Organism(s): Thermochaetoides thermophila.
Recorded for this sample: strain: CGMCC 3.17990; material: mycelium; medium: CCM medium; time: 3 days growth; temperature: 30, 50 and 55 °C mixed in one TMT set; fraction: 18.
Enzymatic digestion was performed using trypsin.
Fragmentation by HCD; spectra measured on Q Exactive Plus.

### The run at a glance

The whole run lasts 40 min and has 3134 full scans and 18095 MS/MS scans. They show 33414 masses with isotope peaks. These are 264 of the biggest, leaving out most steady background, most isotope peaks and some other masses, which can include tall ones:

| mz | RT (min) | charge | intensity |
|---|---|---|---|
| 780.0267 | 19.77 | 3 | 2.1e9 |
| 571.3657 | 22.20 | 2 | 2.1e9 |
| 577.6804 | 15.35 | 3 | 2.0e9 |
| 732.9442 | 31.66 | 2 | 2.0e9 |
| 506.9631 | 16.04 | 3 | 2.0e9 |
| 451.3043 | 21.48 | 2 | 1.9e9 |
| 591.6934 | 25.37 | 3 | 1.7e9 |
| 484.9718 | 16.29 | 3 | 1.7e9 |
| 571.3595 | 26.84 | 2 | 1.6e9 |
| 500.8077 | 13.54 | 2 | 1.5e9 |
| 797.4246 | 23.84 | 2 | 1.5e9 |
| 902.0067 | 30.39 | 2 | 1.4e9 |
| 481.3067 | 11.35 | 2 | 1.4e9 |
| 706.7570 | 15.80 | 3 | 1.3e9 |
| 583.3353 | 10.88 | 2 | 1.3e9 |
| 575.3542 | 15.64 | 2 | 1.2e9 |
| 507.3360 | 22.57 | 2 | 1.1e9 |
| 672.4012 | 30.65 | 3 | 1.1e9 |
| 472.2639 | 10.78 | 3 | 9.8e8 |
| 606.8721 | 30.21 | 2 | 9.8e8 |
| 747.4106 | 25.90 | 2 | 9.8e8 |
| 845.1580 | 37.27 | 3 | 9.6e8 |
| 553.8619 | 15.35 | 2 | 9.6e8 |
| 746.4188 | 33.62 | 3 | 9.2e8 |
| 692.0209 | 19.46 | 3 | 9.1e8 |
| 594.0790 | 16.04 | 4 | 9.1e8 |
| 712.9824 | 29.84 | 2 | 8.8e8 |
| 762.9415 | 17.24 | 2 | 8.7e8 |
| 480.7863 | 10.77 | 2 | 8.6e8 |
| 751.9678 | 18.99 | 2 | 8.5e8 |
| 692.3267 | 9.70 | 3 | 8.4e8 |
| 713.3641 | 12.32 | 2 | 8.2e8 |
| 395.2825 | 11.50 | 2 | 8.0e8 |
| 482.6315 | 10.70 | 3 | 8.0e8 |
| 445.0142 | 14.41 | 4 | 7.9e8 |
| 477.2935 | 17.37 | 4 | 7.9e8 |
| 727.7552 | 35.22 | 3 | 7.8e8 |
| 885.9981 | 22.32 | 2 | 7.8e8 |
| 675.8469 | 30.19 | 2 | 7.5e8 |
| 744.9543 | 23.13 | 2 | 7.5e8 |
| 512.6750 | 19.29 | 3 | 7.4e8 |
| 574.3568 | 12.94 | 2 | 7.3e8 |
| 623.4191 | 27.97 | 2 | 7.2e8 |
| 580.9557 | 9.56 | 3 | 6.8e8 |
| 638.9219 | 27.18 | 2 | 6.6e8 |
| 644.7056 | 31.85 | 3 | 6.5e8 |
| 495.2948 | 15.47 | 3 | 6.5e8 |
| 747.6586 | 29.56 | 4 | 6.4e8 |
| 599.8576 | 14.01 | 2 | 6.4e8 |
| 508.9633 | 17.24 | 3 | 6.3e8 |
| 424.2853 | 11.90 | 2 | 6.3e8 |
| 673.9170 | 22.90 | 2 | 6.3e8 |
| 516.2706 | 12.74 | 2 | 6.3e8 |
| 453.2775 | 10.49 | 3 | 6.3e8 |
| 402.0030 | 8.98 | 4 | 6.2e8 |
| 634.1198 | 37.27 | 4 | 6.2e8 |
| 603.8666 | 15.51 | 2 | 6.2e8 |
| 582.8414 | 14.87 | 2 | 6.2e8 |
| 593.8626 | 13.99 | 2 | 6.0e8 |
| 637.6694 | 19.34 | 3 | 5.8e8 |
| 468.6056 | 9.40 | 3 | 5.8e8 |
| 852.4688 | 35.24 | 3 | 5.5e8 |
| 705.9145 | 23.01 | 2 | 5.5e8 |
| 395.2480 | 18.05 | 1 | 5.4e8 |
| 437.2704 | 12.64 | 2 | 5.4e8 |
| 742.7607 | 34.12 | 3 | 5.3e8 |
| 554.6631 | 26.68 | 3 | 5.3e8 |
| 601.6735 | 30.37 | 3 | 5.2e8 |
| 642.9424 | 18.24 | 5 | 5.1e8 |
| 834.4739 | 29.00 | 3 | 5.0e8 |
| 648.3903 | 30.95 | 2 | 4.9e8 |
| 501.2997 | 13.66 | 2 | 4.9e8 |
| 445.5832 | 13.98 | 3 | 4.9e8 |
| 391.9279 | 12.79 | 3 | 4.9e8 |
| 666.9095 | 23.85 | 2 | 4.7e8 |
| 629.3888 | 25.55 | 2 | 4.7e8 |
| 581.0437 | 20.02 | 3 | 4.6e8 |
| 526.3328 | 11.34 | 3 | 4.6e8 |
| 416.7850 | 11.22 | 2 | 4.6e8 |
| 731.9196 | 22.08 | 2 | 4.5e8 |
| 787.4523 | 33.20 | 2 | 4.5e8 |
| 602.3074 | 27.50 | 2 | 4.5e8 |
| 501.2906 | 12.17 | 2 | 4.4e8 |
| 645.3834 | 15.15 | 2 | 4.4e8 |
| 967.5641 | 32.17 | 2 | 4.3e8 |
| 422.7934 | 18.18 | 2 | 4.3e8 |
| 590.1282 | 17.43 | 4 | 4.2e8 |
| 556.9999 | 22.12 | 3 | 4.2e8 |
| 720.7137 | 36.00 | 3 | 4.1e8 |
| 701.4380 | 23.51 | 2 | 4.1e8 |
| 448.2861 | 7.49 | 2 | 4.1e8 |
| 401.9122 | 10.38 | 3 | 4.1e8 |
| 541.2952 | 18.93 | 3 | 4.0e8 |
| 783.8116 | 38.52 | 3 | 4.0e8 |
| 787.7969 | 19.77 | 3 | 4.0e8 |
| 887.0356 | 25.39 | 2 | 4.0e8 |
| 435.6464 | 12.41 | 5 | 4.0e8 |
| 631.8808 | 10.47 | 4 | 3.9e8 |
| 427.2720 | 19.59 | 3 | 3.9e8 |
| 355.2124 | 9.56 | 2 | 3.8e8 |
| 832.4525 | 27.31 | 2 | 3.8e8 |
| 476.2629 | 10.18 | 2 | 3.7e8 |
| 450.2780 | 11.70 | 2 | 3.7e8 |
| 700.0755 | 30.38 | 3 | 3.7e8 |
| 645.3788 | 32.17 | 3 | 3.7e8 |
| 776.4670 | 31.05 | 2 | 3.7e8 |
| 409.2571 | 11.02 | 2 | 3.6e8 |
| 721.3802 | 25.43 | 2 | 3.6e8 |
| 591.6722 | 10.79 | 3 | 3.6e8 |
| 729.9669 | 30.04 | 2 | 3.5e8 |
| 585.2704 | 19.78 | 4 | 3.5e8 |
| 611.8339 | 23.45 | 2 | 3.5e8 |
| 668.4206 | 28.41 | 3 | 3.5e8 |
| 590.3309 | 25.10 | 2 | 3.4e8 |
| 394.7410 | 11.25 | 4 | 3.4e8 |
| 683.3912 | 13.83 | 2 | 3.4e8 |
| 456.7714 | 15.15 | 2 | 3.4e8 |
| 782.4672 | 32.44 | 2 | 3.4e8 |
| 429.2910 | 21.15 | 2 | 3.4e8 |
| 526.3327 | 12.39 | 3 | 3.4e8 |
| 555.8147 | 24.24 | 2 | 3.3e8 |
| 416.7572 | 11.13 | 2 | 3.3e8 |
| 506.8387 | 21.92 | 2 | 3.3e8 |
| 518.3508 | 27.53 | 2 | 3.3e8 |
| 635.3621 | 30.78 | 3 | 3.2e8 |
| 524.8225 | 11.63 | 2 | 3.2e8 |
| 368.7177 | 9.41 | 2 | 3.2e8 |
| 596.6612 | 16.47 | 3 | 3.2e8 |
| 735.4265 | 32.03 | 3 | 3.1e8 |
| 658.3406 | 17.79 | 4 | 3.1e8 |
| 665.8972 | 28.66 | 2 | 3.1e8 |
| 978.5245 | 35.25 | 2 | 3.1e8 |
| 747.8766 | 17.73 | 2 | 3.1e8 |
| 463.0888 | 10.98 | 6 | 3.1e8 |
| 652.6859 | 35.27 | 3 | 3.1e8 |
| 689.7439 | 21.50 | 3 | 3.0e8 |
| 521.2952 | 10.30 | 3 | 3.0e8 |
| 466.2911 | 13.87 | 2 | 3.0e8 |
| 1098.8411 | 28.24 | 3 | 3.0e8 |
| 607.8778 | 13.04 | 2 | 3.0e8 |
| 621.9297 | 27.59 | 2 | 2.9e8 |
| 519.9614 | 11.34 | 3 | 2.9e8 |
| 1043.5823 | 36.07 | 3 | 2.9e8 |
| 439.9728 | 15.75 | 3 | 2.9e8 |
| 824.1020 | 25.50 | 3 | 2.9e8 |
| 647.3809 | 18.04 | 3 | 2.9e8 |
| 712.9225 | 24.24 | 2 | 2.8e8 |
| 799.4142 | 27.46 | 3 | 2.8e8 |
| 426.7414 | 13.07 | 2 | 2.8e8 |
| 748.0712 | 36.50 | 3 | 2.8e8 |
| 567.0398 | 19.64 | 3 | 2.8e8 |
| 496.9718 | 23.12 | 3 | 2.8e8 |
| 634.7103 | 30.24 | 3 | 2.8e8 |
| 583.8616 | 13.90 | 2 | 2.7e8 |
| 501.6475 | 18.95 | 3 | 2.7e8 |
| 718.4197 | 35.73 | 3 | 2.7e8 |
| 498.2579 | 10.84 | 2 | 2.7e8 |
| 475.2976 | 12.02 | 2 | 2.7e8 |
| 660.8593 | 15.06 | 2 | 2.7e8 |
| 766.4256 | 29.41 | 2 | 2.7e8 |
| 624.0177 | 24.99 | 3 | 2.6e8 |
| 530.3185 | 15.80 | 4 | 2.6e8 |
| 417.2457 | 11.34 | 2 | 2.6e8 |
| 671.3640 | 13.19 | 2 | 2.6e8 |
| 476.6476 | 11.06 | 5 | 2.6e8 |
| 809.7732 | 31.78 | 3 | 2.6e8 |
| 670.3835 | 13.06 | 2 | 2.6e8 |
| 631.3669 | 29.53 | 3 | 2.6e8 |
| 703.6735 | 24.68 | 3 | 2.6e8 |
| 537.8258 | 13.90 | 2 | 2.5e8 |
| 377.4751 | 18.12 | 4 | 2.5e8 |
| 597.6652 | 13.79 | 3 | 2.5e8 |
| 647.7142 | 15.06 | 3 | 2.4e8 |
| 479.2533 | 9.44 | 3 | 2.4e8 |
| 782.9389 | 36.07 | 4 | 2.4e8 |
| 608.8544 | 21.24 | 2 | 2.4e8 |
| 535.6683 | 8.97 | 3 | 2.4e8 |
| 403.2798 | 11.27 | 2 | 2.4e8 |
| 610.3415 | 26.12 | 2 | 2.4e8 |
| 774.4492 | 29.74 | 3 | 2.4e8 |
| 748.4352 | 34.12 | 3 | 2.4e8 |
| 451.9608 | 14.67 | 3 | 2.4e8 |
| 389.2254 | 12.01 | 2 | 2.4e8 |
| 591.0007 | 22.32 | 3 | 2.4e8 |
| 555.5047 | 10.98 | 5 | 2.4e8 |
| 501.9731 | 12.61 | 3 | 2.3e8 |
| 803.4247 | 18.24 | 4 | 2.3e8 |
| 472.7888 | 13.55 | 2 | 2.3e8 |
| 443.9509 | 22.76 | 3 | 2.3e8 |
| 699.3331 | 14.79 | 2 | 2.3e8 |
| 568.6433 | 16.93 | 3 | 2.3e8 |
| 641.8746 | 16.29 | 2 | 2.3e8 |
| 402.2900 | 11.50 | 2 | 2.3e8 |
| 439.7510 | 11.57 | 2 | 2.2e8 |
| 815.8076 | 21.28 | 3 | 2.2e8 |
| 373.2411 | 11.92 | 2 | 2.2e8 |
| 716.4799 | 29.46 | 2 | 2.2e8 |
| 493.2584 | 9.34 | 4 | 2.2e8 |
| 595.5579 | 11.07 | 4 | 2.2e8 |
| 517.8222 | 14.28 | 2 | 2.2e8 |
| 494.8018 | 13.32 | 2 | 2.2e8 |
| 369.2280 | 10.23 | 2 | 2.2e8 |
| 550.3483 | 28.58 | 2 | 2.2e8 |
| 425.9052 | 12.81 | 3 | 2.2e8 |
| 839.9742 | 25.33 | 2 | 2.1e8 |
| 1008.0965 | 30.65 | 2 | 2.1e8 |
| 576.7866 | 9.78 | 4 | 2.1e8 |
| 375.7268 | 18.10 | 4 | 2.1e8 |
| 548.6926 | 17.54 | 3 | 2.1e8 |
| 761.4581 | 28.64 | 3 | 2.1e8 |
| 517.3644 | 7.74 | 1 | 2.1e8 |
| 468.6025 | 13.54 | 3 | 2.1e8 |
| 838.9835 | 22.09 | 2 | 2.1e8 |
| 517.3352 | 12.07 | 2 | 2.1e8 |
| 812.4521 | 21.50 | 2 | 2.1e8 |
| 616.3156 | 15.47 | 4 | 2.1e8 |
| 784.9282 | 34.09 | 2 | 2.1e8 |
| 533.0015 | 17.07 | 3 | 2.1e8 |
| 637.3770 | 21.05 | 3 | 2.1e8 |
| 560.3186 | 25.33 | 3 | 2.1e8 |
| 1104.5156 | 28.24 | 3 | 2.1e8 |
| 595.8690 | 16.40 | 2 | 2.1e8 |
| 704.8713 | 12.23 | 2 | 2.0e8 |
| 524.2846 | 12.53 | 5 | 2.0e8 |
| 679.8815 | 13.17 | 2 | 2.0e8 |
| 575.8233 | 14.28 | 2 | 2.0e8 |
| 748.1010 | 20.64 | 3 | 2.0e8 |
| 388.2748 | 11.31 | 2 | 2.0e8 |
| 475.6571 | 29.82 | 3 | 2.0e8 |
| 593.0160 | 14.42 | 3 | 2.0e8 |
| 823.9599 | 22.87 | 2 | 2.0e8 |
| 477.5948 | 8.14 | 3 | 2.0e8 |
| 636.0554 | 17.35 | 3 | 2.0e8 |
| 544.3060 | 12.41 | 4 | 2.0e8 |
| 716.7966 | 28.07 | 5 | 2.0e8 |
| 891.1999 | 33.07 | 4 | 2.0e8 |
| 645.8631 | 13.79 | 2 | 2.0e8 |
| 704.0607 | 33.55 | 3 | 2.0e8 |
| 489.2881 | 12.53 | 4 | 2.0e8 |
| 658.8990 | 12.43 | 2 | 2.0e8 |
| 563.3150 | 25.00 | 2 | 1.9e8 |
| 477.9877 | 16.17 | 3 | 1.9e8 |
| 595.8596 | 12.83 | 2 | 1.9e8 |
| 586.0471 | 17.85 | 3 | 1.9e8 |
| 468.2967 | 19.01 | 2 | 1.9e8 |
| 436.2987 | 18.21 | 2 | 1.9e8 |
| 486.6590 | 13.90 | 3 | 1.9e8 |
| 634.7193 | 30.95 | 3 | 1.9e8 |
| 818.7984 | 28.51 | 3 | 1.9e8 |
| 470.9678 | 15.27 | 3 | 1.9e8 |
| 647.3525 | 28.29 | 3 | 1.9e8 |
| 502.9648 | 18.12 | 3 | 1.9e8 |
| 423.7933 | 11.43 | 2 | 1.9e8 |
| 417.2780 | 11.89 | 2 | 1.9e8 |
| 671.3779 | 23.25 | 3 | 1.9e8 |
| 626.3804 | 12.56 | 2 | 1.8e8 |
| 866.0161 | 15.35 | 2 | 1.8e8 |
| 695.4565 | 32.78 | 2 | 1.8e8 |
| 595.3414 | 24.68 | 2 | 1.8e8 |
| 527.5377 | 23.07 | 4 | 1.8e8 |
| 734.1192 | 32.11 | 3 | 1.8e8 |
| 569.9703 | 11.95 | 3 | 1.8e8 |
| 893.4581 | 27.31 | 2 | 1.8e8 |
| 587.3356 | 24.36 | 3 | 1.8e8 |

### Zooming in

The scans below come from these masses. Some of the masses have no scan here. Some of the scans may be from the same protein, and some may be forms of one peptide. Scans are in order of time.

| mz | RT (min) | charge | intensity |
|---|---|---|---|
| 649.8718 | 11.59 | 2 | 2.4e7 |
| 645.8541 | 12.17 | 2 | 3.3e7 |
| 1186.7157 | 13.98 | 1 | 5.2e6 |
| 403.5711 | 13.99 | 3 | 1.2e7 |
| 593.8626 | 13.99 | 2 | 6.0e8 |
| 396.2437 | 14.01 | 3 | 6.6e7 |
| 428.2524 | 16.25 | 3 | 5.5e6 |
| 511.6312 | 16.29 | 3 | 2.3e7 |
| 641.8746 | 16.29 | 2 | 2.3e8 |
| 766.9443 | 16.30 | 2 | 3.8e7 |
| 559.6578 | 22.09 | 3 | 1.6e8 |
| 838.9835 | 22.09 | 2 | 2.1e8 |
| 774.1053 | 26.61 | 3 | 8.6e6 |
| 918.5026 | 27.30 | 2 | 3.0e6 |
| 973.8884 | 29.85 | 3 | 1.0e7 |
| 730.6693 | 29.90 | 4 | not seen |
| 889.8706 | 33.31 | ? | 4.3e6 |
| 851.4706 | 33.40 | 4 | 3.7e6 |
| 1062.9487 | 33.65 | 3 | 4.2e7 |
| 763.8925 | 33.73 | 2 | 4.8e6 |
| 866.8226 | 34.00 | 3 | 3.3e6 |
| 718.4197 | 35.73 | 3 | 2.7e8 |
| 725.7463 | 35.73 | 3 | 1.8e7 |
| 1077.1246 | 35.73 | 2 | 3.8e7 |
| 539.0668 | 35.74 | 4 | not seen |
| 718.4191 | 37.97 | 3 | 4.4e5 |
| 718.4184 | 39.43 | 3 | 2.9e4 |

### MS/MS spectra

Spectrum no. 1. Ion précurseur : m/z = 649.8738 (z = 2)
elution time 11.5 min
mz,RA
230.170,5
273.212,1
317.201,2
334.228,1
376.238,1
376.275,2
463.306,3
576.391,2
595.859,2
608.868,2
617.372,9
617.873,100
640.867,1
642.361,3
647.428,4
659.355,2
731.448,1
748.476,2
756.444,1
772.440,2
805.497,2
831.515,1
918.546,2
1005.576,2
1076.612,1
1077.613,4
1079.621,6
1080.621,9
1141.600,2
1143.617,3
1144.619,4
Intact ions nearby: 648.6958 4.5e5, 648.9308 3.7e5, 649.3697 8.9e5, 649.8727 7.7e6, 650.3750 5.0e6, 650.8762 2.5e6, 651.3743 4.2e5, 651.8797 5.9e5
Assigned peaks: 230.17 cleaved tag | 317.20 b(1)+ | 376.24 a(2)+ | 376.28 y(1)+ | 463.31 y(2)+ | 576.39 y(3)+ | 617.87 precursor-CH4SO++ | 640.87 precursor-H2O++ | 647.43 y(4)+ | 659.36 b(5)-CH4SO+ | 731.45 y(5)-NH3+ | 748.48 y(5)+ | 772.44 b(6)-CH4SO+ | 831.52 y(6)-CH4SO+ | 918.55 y(7)-CH4SO+
Suggested sequence: [TMT6plex]-SSM[Oxidation]TALSK[TMT6plex]
Probability correct: 90%

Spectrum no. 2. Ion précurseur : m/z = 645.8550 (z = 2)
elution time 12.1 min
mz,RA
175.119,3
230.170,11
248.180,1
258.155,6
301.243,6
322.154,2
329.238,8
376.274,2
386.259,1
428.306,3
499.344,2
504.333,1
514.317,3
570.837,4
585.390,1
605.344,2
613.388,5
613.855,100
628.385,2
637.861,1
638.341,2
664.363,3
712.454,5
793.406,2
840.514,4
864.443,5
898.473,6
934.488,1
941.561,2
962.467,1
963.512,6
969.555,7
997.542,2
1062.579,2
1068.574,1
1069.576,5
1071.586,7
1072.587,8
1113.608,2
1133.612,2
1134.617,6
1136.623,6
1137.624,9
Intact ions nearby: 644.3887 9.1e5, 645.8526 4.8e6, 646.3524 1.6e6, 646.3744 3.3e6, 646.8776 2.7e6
Assigned peaks: 175.12 y(1)+ | 230.17 cleaved tag | 258.16 y(2)-CH4SO+ | 301.24 a(1)+ | 322.15 y(2)+ | 329.24 b(1)+ | 386.26 b(2)+ | 514.32 b(3)+ | 585.39 a(4)+ | 613.39 b(4)+ | 613.86 precursor-CH4SO++ | 712.45 b(5)+ | 840.51 b(6)+ | 898.47 y(8)-CH4SO+ | 941.56 a(7)+ | 962.47 y(8)+ | 969.56 b(7)+
Suggested sequence: [TMT6plex]-VGQVVQEM[Oxidation]R
Probability correct: 99%

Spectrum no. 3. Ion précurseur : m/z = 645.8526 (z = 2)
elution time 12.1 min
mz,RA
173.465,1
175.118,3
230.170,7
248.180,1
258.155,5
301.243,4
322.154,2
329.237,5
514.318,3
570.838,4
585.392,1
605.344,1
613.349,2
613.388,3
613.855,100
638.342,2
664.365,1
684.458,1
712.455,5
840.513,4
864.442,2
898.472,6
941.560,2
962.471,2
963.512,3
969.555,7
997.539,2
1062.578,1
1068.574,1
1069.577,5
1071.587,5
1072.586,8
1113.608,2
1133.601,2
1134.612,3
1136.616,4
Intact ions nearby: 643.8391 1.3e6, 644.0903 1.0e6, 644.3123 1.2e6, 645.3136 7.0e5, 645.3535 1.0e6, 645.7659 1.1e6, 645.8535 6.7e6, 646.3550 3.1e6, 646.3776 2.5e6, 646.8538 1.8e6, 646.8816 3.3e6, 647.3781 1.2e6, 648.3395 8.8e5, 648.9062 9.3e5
Same precursor as scan 2 and at about the same time. Shared peaks include that scan's b(3)+, b(4)+, b(5)+, b(6)+, b(7)+, y(1)+, y(2)+ and y(8)+.
Assigned peaks: 175.12 y(1)+ | 230.17 cleaved tag | 258.16 y(2)-CH4SO+ | 301.24 a(1)+ | 322.15 y(2)+ | 329.24 b(1)+ | 514.32 b(3)+ | 585.39 a(4)+ | 613.39 b(4)+ | 613.86 precursor-CH4SO++ | 684.46 a(5)+ | 712.46 b(5)+ | 840.51 b(6)+ | 898.47 y(8)-CH4SO+ | 941.56 a(7)+ | 962.47 y(8)+ | 969.56 b(7)+
Suggested sequence: [TMT6plex]-VGQVVQEM[Oxidation]R
Probability correct: 99%

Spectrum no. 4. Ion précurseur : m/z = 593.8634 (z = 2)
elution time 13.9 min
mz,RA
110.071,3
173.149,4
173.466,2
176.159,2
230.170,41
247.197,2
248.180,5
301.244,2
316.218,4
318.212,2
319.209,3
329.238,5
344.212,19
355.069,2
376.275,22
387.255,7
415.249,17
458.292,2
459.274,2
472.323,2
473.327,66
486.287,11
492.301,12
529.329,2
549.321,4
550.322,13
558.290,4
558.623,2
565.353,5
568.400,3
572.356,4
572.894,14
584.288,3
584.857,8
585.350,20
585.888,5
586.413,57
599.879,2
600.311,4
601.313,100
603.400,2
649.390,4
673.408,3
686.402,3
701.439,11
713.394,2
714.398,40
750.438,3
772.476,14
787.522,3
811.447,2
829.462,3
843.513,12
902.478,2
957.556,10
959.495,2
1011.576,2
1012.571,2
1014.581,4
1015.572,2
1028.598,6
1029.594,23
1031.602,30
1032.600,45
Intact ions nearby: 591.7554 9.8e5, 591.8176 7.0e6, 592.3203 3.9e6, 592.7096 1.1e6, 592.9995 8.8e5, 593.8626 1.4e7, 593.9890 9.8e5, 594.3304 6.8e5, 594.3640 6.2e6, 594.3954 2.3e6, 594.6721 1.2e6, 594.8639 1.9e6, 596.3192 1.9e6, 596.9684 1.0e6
Assigned peaks: 230.17 cleaved tag | 316.22 a(1)+ | 344.21 b(1)+ | 376.28 y(1)+ | 387.26 a(2)+ | 415.25 b(2)+ | 458.29 a(3)+ | 473.33 y(2)+ | 486.29 b(3)+ | 568.40 y(3)-H2O+ | 584.29 b(4)-NH3+ | 584.86 precursor-H2O++ | 585.35 precursor-NH3++ | 586.41 y(3)+ | 601.31 b(4)+ | 686.40 a(5)+ | 701.44 y(4)+ | 714.40 b(5)+ | 772.48 y(5)+ | 811.45 b(6)+ | 843.51 y(6)+
Suggested sequence: [TMT6plex]-NAADLPK[TMT6plex]
Probability correct: 99%

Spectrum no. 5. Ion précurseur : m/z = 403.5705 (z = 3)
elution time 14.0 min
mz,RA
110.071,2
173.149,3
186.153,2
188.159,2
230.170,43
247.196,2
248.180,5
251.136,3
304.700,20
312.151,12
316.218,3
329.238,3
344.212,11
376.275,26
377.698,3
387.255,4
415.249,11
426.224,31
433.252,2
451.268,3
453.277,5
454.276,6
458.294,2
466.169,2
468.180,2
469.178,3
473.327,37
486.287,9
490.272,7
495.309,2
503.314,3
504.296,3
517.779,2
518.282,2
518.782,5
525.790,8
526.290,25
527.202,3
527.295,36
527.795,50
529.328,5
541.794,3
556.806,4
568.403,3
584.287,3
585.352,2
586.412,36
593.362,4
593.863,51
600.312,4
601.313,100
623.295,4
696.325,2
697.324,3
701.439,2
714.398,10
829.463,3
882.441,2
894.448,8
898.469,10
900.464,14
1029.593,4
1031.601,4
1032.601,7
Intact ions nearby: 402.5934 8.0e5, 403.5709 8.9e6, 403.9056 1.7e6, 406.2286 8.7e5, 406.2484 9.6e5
Relative to scan 4, this peptide measures about 21.98 Da heavier. The peaks in common include scan 4's b(1)+, b(2)+, b(3)+, y(1)+, y(2)+ and y(3)+. Shifted by that mass: that scan's b(4)+ to 623.30.
Assigned peaks: 230.17 cleaved tag | 316.22 a(1)+ | 344.21 b(1)+ | 376.28 y(1)+ | 387.26 a(2)+ | 415.25 b(2)+ | 433.25 y(6)++ | 458.29 a(3)+ | 473.33 y(2)+ | 486.29 b(3)+ | 568.40 y(3)-H2O+ | 586.41 y(3)+ | 623.30 b(4)+
Suggested sequence: [TMT6plex]-NAADLPK[TMT6plex] + a sodium ion in place of a proton (+21.982 Da) (site open)
Probability correct: 90%

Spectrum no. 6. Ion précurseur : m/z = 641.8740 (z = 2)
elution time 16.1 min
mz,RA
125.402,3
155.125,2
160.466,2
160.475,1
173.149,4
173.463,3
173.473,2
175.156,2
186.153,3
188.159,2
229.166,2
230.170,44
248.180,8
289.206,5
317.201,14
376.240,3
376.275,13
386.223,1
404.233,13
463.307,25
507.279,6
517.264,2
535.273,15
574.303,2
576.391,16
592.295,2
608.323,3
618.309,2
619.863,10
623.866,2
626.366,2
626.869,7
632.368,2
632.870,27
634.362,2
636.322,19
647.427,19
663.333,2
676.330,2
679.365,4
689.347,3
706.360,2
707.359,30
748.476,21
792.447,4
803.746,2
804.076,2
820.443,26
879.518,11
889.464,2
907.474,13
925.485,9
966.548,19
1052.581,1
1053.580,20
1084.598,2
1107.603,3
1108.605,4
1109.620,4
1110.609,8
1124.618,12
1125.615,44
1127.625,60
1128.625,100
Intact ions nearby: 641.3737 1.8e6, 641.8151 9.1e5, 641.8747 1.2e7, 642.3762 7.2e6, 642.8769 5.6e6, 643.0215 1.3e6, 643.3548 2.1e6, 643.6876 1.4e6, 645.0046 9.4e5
Against scan 1, this peptide measures about 16.00 Da lighter. Recurring here: scan 1's b(1)+, y(1)+, y(2)+, y(3)+, y(4)+ and y(5)+.
Assigned peaks: 230.17 cleaved tag | 289.21 a(1)+ | 317.20 b(1)+ | 376.24 a(2)+ | 376.28 y(1)+ | 386.22 b(2)-H2O+ | 404.23 b(2)+ | 463.31 y(2)+ | 507.28 a(3)+ | 517.26 b(3)-H2O+ | 535.27 b(3)+ | 576.39 y(3)+ | 608.32 a(4)+ | 618.31 b(4)-H2O+ | 632.87 precursor-H2O++ | 636.32 b(4)+ | 647.43 y(4)+ | 679.37 a(5)+ | 689.35 b(5)-H2O+ | 707.36 b(5)+ | 748.48 y(5)+ | 792.45 a(6)+ | 820.44 b(6)+ | 879.52 y(6)+ | 889.46 b(7)-H2O+ | 907.47 b(7)+ | 966.55 y(7)+
Suggested sequence: [TMT6plex]-SSMTALSK[TMT6plex]
Probability correct: 99%

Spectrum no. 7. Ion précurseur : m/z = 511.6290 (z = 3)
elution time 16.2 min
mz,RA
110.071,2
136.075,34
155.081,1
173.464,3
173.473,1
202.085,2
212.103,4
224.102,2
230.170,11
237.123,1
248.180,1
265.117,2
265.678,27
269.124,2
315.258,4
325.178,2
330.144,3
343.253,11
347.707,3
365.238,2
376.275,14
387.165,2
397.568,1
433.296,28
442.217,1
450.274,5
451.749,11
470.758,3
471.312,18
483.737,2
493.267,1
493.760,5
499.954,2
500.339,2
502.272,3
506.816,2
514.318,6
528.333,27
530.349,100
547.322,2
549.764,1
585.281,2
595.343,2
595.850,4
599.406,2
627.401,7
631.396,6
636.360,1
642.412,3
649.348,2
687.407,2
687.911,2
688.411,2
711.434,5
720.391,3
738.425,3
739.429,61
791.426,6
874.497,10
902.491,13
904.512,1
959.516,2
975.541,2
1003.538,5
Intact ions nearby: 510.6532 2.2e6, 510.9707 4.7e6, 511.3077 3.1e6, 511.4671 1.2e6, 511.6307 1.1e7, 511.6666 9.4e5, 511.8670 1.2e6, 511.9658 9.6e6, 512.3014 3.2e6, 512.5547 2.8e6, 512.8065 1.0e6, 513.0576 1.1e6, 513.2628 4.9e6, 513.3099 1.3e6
Assigned peaks: 136.08 Imm-Y | 155.08 int. GP | 212.10 int. PN | 230.17 cleaved tag | 237.12 int. YT-CO | 265.12 int. YT | 265.68 y(3)++ | 269.12 int. GPN | 315.26 a(1)+ | 343.25 b(1)+ | 376.28 y(1)+ | 433.30 y(2)+ | 471.31 b(2)+ | 500.34 a(3)+ | 528.33 b(3)+ | 530.35 y(3)+ | 631.40 y(4)+ | 711.43 a(5)+ | 739.43 b(5)+ | 874.50 a(6)+ | 902.49 b(6)+ | 975.54 a(7)+ | 1003.54 b(7)+
Suggested sequence: [TMT6plex]-IQGPNYTPGK[TMT6plex]
Probability correct: 90%
Likely interfering peptide: [TMT6plex]-GLNLIAAHSHIR [z=3] - 514.32 b(3)+ | 627.40 b(4)+ | 649.35 y(5)+ | 720.39 y(6)+ | 791.43 y(7)+ | 904.51 y(8)+

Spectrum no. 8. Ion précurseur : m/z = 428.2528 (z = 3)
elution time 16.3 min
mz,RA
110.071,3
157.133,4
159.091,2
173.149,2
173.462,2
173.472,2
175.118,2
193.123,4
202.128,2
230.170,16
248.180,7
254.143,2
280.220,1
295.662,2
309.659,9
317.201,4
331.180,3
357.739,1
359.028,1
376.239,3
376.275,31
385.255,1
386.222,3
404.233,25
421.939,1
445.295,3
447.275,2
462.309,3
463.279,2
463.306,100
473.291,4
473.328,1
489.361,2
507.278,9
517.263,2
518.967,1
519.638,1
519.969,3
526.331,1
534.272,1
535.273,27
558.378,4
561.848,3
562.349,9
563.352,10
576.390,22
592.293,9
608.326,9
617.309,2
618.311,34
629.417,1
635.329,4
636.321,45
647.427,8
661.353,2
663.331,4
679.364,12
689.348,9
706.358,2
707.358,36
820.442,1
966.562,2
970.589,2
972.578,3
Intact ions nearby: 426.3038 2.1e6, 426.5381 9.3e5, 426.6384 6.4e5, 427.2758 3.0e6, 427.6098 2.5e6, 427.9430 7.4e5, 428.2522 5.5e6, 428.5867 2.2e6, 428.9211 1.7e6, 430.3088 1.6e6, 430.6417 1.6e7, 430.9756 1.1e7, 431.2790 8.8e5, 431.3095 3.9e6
The same neutral mass as scan 6, in a different charge state and at about the same time. Recurring here: scan 6's b(3)+, b(4)+, b(5)+, b(6)+, y(1)+, y(2)+, y(3)+ and y(4)+.
Assigned peaks: 230.17 cleaved tag | 317.20 b(1)+ | 376.24 a(2)+ | 376.28 y(1)+ | 386.22 b(2)-H2O+ | 404.23 b(2)+ | 445.30 y(2)-H2O+ | 463.31 y(2)+ | 507.28 a(3)+ | 517.26 b(3)-H2O+ | 535.27 b(3)+ | 558.38 y(3)-H2O+ | 576.39 y(3)+ | 608.33 a(4)+ | 618.31 b(4)-H2O+ | 629.42 y(4)-H2O+ | 636.32 b(4)+ | 647.43 y(4)+ | 679.36 a(5)+ | 689.35 b(5)-H2O+ | 707.36 b(5)+ | 820.44 b(6)+
Suggested sequence: [TMT6plex]-SSMTALSK[TMT6plex]
Probability correct: 99%

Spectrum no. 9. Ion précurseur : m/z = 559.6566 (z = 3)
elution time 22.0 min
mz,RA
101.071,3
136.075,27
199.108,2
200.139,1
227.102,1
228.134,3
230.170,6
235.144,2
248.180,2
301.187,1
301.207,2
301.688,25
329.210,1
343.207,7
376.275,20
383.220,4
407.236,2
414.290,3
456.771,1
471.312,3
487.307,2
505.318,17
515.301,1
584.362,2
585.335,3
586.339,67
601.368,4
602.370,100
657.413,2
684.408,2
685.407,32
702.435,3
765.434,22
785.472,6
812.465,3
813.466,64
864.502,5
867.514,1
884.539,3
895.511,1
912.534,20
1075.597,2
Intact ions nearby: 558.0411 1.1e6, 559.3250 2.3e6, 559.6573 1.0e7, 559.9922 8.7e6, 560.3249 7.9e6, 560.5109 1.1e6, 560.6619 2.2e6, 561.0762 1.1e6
Assigned peaks: 101.07 Imm-Q | 136.08 Imm-Y | 199.11 int. PE-CO | 200.14 int. VQ-CO | 227.10 int. PE | 228.13 int. VQ | 230.17 cleaved tag | 301.21 b(1)+ | 301.69 y(3)++ | 376.28 y(1)+ | 383.22 y(4)++ | 414.29 b(2)+ | 471.31 b(3)+ | 487.31 y(2)-H2O+ | 505.32 y(2)+ | 584.36 y(3)-H2O+ | 586.34 b(4)+ | 602.37 y(3)+ | 657.41 a(5)+ | 685.41 b(5)+ | 765.43 y(4)+ | 785.47 a(6)+ | 813.47 b(6)+ | 864.50 y(5)+ | 884.54 a(7)+ | 895.51 b(7)-NH3+ | 912.53 b(7)+ | 1075.60 b(8)+
Suggested sequence: [TMT6plex]-ALGDVQVYPEK[TMT6plex]
Probability correct: 99%

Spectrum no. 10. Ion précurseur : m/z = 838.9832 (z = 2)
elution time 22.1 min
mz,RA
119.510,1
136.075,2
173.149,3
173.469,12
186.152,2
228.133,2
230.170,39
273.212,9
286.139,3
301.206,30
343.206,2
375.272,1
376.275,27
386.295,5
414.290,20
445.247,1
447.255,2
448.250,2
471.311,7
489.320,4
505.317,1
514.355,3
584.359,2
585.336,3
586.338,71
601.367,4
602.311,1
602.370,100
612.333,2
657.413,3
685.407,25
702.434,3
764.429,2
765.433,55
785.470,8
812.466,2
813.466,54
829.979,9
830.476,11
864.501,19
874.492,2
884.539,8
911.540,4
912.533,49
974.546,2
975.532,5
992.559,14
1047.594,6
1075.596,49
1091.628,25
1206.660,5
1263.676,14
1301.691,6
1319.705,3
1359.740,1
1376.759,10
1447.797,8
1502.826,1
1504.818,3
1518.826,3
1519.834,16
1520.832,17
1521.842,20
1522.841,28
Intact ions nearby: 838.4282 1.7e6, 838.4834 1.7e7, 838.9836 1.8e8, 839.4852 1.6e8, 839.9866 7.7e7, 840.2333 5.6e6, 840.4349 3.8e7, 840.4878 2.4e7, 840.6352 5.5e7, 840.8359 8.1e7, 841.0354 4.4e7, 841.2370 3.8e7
The same neutral mass as scan 9, in a different charge state and at about the same time. Recurring here: that scan's b(6)+, b(7)+, b(8)+, y(1)+, y(2)+, y(3)+, y(4)+ and y(5)+.
Assigned peaks: 136.08 Imm-Y | 228.13 int. VQ | 230.17 cleaved tag | 273.21 a(1)+ | 286.14 int. LGD | 301.21 b(1)+ | 376.28 y(1)+ | 386.30 a(2)+ | 414.29 b(2)+ | 471.31 b(3)+ | 505.32 y(2)+ | 584.36 y(3)-H2O+ | 586.34 b(4)+ | 602.37 y(3)+ | 657.41 a(5)+ | 685.41 b(5)+ | 765.43 y(4)+ | 785.47 a(6)+ | 813.47 b(6)+ | 829.98 precursor-H2O++ | 830.48 precursor-NH3++ | 864.50 y(5)+ | 884.54 a(7)+ | 912.53 b(7)+ | 974.55 y(6)-H2O+ | 975.53 y(6)-NH3+ | 992.56 y(6)+ | 1075.60 b(8)+ | 1091.63 y(7)+ | 1206.66 y(8)+ | 1263.68 y(9)+ | 1301.69 b(10)+ | 1359.74 y(10)-NH3+ | 1376.76 y(10)+
Suggested sequence: [TMT6plex]-ALGDVQVYPEK[TMT6plex]
Probability correct: 99%

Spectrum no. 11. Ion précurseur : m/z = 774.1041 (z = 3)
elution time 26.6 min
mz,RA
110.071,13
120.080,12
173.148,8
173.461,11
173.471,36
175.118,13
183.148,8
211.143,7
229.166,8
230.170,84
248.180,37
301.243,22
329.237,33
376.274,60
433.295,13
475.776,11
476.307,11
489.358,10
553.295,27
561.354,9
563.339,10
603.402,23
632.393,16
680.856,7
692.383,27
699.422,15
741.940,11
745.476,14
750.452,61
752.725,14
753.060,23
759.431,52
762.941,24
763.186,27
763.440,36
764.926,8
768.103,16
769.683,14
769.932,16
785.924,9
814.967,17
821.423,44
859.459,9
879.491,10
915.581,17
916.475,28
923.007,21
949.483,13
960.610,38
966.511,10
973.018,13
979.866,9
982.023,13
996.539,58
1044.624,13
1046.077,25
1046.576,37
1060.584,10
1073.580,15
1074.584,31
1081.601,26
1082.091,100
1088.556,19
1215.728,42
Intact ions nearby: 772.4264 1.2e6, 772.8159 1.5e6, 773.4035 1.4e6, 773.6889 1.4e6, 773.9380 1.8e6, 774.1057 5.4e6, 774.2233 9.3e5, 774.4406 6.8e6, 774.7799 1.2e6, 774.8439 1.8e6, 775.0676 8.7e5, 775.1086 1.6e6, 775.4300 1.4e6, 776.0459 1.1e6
Assigned peaks: 120.08 Imm-F | 183.15 int. PL-CO | 211.14 int. PL | 230.17 cleaved tag | 301.24 a(1)+ | 329.24 b(1)+ | 376.27 y(1)+ | 476.31 b(2)+ | 489.36 y(2)+ | 553.30 b(7)++ | 563.34 b(3)+ | 603.40 y(3)+ | 680.86 b(10)++ | 692.38 b(4)+ | 741.94 y(11)-NH3++ | 750.45 y(11)++ | 768.10 precursor-H2O+++ | 785.92 b(12)++ | 814.97 y(12)++ | 821.42 b(5)+ | 859.46 b(13)++ | 879.49 y(13)++ | 916.48 b(14)++ | 923.01 y(14)++ | 949.48 b(6)+ | 960.61 y(6)+ | 973.02 b(15)++ | 996.54 y(15)++ | 1044.62 y(7)-NH3+ | 1088.56 b(7)-NH3+ | 1215.73 y(9)+
Suggested sequence: [TMT6plex]-VFSEEQRPGTPLFNIK[TMT6plex]
Probability correct: 99%

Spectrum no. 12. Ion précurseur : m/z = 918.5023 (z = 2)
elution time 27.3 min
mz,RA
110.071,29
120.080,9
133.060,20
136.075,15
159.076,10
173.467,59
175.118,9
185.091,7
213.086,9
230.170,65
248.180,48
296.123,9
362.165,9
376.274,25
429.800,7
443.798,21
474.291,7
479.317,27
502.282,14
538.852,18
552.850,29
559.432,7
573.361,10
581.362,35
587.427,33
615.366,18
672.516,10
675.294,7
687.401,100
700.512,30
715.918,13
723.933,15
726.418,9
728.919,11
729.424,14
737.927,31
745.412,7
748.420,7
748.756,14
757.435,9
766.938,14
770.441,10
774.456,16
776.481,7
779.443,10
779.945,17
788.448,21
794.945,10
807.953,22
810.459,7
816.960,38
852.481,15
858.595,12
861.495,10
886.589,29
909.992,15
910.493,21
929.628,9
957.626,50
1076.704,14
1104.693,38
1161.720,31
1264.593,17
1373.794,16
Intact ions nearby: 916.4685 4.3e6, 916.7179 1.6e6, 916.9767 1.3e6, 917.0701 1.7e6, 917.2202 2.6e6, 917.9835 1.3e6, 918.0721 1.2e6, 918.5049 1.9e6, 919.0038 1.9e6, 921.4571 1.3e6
Assigned peaks: 120.08 Imm-F | 133.06 y(1)+ | 159.08 int. TG | 185.09 int. PD-CO | 213.09 int. PD | 230.17 cleaved tag | 362.17 y(4)+ | 559.43 a(1)+ | 581.36 b(6)++ | 587.43 b(1)+ | 672.52 a(2)+ | 675.29 y(7)+ | 687.40 b(8)++ | 700.51 b(2)+ | 728.92 b(9)-H2O++ | 729.42 b(9)-H2O++ isotope | 737.93 b(9)++ | 779.44 b(10)-H2O++ | 779.95 b(10)-H2O++ isotope | 788.45 b(10)++ | 807.95 b(11)-H2O++ | 816.96 b(11)++ | 852.48 b(12)++ | 858.60 a(3)+ | 886.59 b(3)+ | 909.99 precursor-NH3++ | 910.49 precursor-NH3++ isotope | 929.63 a(4)+ | 957.63 b(4)+ | 1076.70 a(5)+ | 1104.69 b(5)+ | 1161.72 b(6)+ | 1373.79 b(8)+
Suggested sequence: [TMT6plex]-K[TMT6plex]IWAFGPDTTGAN
Probability correct: 99%

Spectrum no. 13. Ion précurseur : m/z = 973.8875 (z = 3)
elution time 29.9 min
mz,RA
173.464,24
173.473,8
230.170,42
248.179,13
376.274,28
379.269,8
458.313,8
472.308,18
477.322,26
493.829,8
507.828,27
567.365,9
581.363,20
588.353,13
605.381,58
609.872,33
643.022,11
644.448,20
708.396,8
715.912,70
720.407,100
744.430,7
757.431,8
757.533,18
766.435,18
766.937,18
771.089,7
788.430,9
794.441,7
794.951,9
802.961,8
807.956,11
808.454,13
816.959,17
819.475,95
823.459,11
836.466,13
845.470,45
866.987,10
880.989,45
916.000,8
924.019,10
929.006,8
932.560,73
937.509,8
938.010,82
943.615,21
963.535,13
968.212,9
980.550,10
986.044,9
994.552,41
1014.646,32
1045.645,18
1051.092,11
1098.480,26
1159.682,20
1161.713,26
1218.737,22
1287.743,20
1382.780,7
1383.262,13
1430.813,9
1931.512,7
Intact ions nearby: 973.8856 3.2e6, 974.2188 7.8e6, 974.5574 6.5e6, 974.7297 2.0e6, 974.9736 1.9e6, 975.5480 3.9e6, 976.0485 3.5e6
Assigned peaks: none
Suggested sequence: unidentified

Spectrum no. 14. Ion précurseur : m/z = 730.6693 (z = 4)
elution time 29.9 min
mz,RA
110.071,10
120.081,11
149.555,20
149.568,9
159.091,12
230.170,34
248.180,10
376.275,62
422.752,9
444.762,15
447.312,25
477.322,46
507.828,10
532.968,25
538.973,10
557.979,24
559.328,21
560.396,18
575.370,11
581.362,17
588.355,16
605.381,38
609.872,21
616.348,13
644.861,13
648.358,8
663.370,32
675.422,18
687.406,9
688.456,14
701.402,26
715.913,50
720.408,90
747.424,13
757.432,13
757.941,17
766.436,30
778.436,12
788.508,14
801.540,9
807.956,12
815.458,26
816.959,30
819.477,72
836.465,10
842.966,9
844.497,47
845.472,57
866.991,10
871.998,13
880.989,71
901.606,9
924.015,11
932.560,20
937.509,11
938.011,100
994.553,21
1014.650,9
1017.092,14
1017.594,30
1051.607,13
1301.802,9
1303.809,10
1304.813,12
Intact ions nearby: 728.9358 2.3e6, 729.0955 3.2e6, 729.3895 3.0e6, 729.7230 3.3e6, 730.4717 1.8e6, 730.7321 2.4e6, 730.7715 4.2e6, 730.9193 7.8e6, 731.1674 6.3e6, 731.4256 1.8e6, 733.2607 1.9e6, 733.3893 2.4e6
Assigned peaks: none
Suggested sequence: unidentified

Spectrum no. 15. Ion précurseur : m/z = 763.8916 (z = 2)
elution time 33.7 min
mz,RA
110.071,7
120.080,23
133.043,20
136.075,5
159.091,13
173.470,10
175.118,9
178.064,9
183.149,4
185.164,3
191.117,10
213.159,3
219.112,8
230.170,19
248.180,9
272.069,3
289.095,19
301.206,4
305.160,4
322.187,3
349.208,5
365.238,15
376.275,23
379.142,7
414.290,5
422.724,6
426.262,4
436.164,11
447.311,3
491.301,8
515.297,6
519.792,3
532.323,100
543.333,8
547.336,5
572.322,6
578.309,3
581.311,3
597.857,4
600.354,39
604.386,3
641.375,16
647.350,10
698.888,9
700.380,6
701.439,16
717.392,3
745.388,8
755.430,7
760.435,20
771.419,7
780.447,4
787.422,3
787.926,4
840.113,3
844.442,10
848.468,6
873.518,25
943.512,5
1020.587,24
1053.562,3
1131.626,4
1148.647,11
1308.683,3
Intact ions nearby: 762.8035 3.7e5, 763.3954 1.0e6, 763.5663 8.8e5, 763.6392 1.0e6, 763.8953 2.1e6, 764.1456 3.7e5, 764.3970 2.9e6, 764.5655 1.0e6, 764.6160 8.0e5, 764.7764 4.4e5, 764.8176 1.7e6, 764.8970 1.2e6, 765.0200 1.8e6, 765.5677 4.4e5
Assigned peaks: 120.08 Imm-F | 133.04 Imm-C(cam) | 175.12 y(1)+ | 191.12 a(2)+ | 219.11 b(2)+ | 289.10 int. C[Carbamidomethyl]Q | 305.16 y(2)-NH3+ | 322.19 y(2)+ | 379.14 b(3)+ | 436.16 int. FC[Carbamidomethyl]Q | 515.30 y(4)-NH3+ | 532.32 y(4)+ | 647.35 y(5)+ | 760.44 y(6)+ | 873.52 y(7)+ | 1020.59 y(8)+ | 1131.63 y(9)-NH3+ | 1148.65 y(9)+ | 1308.68 y(10)+
Suggested sequence: AFC[Carbamidomethyl]QFILDPIFR
Probability correct: 99%

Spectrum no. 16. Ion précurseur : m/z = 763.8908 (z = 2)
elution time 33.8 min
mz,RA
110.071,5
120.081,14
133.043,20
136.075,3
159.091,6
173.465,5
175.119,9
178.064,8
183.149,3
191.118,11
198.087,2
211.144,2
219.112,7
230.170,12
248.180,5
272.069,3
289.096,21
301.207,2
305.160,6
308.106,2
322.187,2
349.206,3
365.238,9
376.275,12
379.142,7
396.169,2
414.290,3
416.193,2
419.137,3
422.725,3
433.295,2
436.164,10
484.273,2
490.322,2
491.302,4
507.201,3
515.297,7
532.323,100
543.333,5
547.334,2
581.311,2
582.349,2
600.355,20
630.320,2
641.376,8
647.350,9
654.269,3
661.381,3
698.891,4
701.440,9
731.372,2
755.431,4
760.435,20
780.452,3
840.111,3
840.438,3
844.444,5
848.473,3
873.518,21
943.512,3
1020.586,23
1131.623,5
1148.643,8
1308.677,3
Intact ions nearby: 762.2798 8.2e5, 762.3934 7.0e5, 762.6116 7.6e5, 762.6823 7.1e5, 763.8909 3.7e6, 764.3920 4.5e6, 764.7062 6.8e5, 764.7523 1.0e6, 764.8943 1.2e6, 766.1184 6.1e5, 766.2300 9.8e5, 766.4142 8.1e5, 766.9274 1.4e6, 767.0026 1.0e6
Same precursor as scan 15 and at about the same time. The peaks in common include scan 15's y(2)+, y(4)+, y(5)+, y(6)+, y(7)+, y(8)+, y(9)+ and y(10)+.
Assigned peaks: 120.08 Imm-F | 133.04 Imm-C(cam) | 175.12 y(1)+ | 183.15 int. PI-CO | 191.12 a(2)+ | 211.14 int. PI | 219.11 b(2)+ | 289.10 int. C[Carbamidomethyl]Q | 305.16 y(2)-NH3+ | 308.11 int. FC[Carbamidomethyl] | 322.19 y(2)+ | 379.14 b(3)+ | 436.16 int. FC[Carbamidomethyl]Q | 507.20 b(4)+ | 515.30 y(4)-NH3+ | 532.32 y(4)+ | 630.32 y(5)-NH3+ | 647.35 y(5)+ | 654.27 b(5)+ | 760.44 y(6)+ | 873.52 y(7)+ | 1020.59 y(8)+ | 1131.62 y(9)-NH3+ | 1148.64 y(9)+ | 1308.68 y(10)+
Suggested sequence: AFC[Carbamidomethyl]QFILDPIFR
Probability correct: 99%

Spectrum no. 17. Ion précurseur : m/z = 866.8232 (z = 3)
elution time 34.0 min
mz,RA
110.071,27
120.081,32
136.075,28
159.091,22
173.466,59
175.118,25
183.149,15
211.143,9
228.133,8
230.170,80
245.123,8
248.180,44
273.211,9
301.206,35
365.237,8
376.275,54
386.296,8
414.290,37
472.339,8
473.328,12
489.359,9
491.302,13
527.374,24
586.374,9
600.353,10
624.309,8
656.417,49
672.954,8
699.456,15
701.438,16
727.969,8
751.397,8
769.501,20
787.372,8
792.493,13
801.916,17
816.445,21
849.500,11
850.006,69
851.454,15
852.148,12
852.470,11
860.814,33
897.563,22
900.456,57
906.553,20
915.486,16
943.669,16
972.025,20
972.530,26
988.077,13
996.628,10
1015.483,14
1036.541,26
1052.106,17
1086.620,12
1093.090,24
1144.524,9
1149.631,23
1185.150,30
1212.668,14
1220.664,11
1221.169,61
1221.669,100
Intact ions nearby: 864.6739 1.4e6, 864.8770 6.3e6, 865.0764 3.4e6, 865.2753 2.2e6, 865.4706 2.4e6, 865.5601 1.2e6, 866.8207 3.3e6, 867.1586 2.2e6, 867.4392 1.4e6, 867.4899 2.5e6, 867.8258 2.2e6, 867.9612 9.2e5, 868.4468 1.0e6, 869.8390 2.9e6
Assigned peaks: 120.08 Imm-F | 136.08 Imm-Y | 175.12 y(1)+ | 228.13 int. QV | 230.17 cleaved tag | 245.12 y(2)-NH3+ | 273.21 a(1)+ | 301.21 b(1)+ | 386.30 a(2)+ | 414.29 b(2)+ | 527.37 b(3)+ | 624.31 y(5)+ | 656.42 b(4)+ | 727.97 b(9)++ | 751.40 y(10)++ | 769.50 b(5)+ | 787.37 y(6)+ | 792.49 b(10)++ | 801.92 y(11)++ | 850.01 b(11)++ | 851.45 y(12)++ | 860.81 precursor-H2O+++ | 897.56 b(6)+ | 900.46 y(7)+ | 906.55 b(12)++ | 915.49 y(13)++ | 972.03 y(14)++ | 972.53 y(14)++ isotope | 988.08 b(13)++ | 996.63 b(7)+ | 1015.48 y(8)+ | 1036.54 y(15)++ | 1052.11 b(14)++ | 1086.62 b(15)-H2O++ | 1093.09 y(16)++ | 1144.52 y(9)+ | 1149.63 y(17)++ | 1212.67 b(17)++
Suggested sequence: [TMT6plex]-ALLELQVTK[TMT6plex]EDLYQSFSR
Probability correct: 99%

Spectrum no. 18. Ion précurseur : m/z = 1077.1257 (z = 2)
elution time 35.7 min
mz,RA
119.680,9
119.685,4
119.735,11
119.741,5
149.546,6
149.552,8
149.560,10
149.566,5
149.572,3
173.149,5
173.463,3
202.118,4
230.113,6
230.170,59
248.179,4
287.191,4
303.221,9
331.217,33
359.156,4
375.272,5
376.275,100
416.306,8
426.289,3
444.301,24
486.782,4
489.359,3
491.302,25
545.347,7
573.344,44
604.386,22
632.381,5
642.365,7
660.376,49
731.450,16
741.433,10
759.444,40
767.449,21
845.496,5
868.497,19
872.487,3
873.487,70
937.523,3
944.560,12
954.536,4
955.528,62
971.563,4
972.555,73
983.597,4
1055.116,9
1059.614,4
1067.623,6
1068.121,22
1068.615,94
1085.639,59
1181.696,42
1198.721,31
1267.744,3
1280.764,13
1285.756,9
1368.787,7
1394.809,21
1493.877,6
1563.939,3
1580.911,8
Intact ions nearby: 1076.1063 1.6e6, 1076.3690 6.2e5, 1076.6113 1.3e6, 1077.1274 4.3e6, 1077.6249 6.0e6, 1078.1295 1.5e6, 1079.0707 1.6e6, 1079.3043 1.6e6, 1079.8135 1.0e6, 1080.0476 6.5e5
Assigned peaks: 230.17 cleaved tag | 303.22 a(1)+ | 331.22 b(1)+ | 376.28 y(1)+ | 416.31 a(2)+ | 426.29 b(2)-H2O+ | 444.30 b(2)+ | 491.30 y(2)+ | 545.35 a(3)+ | 573.34 b(3)+ | 604.39 y(3)+ | 632.38 a(4)+ | 642.37 b(4)-H2O+ | 660.38 b(4)+ | 731.45 a(5)+ | 741.43 b(5)-H2O+ | 759.44 b(5)+ | 767.45 y(4)+ | 845.50 a(6)+ | 868.50 y(5)+ | 873.49 b(6)+ | 937.52 y(6)-H2O+ | 944.56 a(7)+ | 954.54 b(7)-H2O+ | 955.53 y(6)+ | 972.56 b(7)+ | 1067.62 b(8)-H2O+ | 1068.12 precursor-H2O++ | 1068.62 y(7)+ | 1085.64 b(8)+ | 1181.70 y(8)+ | 1198.72 b(9)+ | 1267.74 b(10)-H2O+ | 1280.76 y(9)+ | 1285.76 b(10)+ | 1368.79 b(11)-H2O+ | 1394.81 y(10)+ | 1493.88 y(11)+ | 1580.91 y(12)+
Suggested sequence: [TMT6plex]-TIESVNVIISTYLDK[TMT6plex]
Probability correct: 99%

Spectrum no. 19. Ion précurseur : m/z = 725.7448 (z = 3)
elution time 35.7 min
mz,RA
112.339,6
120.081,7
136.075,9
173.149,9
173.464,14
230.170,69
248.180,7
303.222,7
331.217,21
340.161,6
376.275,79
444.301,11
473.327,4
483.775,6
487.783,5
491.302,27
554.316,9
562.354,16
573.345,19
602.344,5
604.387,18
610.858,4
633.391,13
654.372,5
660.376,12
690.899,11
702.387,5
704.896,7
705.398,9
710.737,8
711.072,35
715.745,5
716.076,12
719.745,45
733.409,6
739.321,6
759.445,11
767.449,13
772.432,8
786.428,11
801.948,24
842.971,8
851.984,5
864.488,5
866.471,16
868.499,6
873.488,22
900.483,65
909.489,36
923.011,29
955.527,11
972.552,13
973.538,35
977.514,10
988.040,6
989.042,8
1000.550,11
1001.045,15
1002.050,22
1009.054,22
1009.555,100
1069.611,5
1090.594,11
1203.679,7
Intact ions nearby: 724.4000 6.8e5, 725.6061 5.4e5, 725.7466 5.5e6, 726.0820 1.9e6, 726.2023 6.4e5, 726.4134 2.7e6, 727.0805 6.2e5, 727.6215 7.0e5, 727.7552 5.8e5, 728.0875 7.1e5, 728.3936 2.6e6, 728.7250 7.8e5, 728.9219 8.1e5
Assigned peaks: none
Suggested sequence: no peptide assigned

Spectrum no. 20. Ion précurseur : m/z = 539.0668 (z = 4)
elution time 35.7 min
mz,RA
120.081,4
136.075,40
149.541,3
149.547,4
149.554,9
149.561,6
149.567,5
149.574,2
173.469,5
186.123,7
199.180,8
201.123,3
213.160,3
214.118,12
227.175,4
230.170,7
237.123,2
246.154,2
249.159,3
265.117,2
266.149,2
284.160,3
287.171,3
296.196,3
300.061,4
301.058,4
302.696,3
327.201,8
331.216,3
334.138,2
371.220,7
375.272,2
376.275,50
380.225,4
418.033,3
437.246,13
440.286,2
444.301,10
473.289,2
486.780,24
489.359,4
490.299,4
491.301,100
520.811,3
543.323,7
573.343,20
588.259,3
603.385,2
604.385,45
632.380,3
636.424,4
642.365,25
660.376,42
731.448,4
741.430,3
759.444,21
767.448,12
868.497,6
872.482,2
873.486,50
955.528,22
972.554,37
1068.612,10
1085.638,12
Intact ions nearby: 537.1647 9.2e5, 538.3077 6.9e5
Same neutral mass as scan 18, in a different charge state and at about the same time. Recurring here: that scan's b(8)+, y(1)+, y(2)+, y(3)+, y(4)+, y(5)+, y(6)+ and y(7)+.
Assigned peaks: 136.08 Imm-Y | 186.12 int. VN-CO | 199.18 int. II-CO | 201.12 int. IS | 213.16 int. VI | 214.12 int. VN | 227.18 int. II | 230.17 cleaved tag | 237.12 int. TY-CO | 246.15 y(2)++ | 265.12 int. TY | 302.70 y(3)++ | 327.20 int. NVI | 331.22 b(1)+ | 376.28 y(1)+ | 440.29 int. NVII | 444.30 b(2)+ | 473.29 y(2)-H2O+ | 491.30 y(2)+ | 573.34 b(3)+ | 604.39 y(3)+ | 632.38 a(4)+ | 642.37 b(4)-H2O+ | 660.38 b(4)+ | 731.45 a(5)+ | 741.43 b(5)-H2O+ | 759.44 b(5)+ | 767.45 y(4)+ | 868.50 y(5)+ | 873.49 b(6)+ | 955.53 y(6)+ | 972.55 b(7)+ | 1068.61 y(7)+ | 1085.64 b(8)+
Suggested sequence: [TMT6plex]-TIESVNVIISTYLDK[TMT6plex]
Probability correct: 99%

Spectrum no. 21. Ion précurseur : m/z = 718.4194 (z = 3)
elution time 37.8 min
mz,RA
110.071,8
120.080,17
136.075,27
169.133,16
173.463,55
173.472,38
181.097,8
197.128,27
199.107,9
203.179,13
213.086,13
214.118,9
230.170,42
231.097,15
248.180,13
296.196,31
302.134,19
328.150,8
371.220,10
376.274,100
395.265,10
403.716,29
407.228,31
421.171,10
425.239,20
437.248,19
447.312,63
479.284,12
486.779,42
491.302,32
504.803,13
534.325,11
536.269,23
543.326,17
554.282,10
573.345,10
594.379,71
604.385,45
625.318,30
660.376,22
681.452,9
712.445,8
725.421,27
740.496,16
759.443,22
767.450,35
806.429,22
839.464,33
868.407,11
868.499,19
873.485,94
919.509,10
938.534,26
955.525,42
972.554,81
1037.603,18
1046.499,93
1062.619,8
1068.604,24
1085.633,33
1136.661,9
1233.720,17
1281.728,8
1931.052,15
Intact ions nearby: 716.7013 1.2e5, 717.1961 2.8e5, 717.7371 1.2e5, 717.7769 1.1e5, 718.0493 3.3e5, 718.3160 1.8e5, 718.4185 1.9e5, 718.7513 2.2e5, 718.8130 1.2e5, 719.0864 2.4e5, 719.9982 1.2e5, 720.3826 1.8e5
Same neutral mass as scan 18, at another charge, but 2 min later. Shared peaks include that scan's b(8)+, y(1)+, y(2)+, y(3)+, y(4)+, y(5)+, y(6)+ and y(7)+.
Assigned peaks: 136.08 Imm-Y | 230.17 cleaved tag | 376.27 y(1)+ | 491.30 y(2)+ | 573.35 b(3)+ | 604.39 y(3)+ | 660.38 b(4)+ | 759.44 b(5)+ | 767.45 y(4)+ | 868.50 y(5)+ | 873.49 b(6)+ | 955.53 y(6)+ | 972.55 b(7)+ | 1068.60 y(7)+ | 1085.63 b(8)+
Suggested sequence: [TMT6plex]-TIESVNVIISTYLDK[TMT6plex]
Probability correct: 99%

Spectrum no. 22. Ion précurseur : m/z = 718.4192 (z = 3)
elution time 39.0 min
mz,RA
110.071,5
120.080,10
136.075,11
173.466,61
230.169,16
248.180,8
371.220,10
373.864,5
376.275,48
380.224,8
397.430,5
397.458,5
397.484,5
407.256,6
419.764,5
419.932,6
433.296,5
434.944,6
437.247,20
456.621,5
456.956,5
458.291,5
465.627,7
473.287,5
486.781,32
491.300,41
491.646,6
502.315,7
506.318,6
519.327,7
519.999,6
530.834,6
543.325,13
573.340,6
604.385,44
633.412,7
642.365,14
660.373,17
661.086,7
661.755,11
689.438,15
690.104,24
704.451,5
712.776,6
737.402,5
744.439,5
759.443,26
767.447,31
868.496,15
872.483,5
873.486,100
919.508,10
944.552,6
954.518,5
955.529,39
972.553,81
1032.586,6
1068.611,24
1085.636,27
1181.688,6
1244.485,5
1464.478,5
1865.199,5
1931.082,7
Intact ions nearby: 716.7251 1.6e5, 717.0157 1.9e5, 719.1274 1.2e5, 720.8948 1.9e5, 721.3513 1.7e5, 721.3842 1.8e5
The same precursor as scan 21. Shared peaks include that scan's b(8)+, y(1)+, y(2)+, y(3)+, y(4)+, y(5)+, y(6)+ and y(7)+.
Assigned peaks: 136.08 Imm-Y | 230.17 cleaved tag | 376.28 y(1)+ | 473.29 y(2)-H2O+ | 491.30 y(2)+ | 573.34 b(3)+ | 604.39 y(3)+ | 642.37 b(4)-H2O+ | 660.37 b(4)+ | 759.44 b(5)+ | 767.45 y(4)+ | 868.50 y(5)+ | 873.49 b(6)+ | 944.55 a(7)+ | 955.53 y(6)+ | 972.55 b(7)+ | 1068.61 y(7)+ | 1085.64 b(8)+ | 1181.69 y(8)+
Suggested sequence: [TMT6plex]-TIESVNVIISTYLDK[TMT6plex]
Probability correct: 99%

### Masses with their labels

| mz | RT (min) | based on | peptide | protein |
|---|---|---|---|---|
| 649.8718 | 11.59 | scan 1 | [TMT6plex]-SSM[Oxidation]TALSK[TMT6plex] | Elongation factor 2 (G0S5T7) |
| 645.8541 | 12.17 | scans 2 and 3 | [TMT6plex]-VGQVVQEM[Oxidation]R | Elongation factor 2 (G0S5T7) |
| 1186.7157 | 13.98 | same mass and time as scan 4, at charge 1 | [TMT6plex]-NAADLPK[TMT6plex] | Elongation factor 2 (G0S5T7) |
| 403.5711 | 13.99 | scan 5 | [TMT6plex]-NAADLPK[TMT6plex], carrying a sodium ion in place of a proton (+21.982 Da) at an undetermined site | Elongation factor 2 (G0S5T7) |
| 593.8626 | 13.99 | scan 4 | [TMT6plex]-NAADLPK[TMT6plex] | Elongation factor 2 (G0S5T7) |
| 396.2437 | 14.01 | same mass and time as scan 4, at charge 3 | [TMT6plex]-NAADLPK[TMT6plex] | Elongation factor 2 (G0S5T7) |
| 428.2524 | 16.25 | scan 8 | [TMT6plex]-SSMTALSK[TMT6plex] | Elongation factor 2 (G0S5T7) |
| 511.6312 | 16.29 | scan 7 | [TMT6plex]-IQGPNYTPGK[TMT6plex] | Elongation factor 2 (G0S5T7) |
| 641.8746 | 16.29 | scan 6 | [TMT6plex]-SSMTALSK[TMT6plex] | Elongation factor 2 (G0S5T7) |
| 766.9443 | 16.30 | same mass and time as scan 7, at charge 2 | [TMT6plex]-IQGPNYTPGK[TMT6plex] | Elongation factor 2 (G0S5T7) |
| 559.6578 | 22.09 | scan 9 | [TMT6plex]-ALGDVQVYPEK[TMT6plex] | Elongation factor 2 (G0S5T7) |
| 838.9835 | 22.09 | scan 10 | [TMT6plex]-ALGDVQVYPEK[TMT6plex] | Elongation factor 2 (G0S5T7) |
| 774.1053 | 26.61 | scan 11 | [TMT6plex]-VFSEEQRPGTPLFNIK[TMT6plex] | Elongation factor 2 (G0S5T7) |
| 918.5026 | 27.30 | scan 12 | [TMT6plex]-K[TMT6plex]IWAFGPDTTGAN | Elongation factor 2 (G0S5T7) |
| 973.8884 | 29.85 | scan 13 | not assigned | - |
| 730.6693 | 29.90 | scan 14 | not assigned | - |
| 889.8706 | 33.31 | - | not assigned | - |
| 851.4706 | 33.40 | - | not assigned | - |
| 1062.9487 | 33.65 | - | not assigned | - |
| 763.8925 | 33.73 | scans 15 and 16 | AFC[Carbamidomethyl]QFILDPIFR | Elongation factor 2 (G0S5T7) |
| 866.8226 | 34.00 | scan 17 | [TMT6plex]-ALLELQVTK[TMT6plex]EDLYQSFSR | Elongation factor 2 (G0S5T7) |
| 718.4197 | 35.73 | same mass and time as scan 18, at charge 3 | [TMT6plex]-TIESVNVIISTYLDK[TMT6plex] | Elongation factor 2 (G0S5T7) |
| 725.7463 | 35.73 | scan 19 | not assigned | - |
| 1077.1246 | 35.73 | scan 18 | [TMT6plex]-TIESVNVIISTYLDK[TMT6plex] | Elongation factor 2 (G0S5T7) |
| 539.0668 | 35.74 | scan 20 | [TMT6plex]-TIESVNVIISTYLDK[TMT6plex] | Elongation factor 2 (G0S5T7) |
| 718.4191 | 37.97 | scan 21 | [TMT6plex]-TIESVNVIISTYLDK[TMT6plex] | Elongation factor 2 (G0S5T7) |
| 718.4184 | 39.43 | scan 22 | [TMT6plex]-TIESVNVIISTYLDK[TMT6plex] | Elongation factor 2 (G0S5T7) |

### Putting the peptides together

- Scans 1, 2, 3, 4, 5, 6, 7, 8, 9, 10, 11, 12, 15, 16, 17, 18, 20, 21 and 22: 10 peptides of Elongation factor 2 (CTHT_0033570, G0S5T7, Chaetomium thermophilum). These scans cover residues 165-208, 274-285, 415-424, 499-505, 573-580, 634-646, 756-771 and 818-826 of its 845 residues.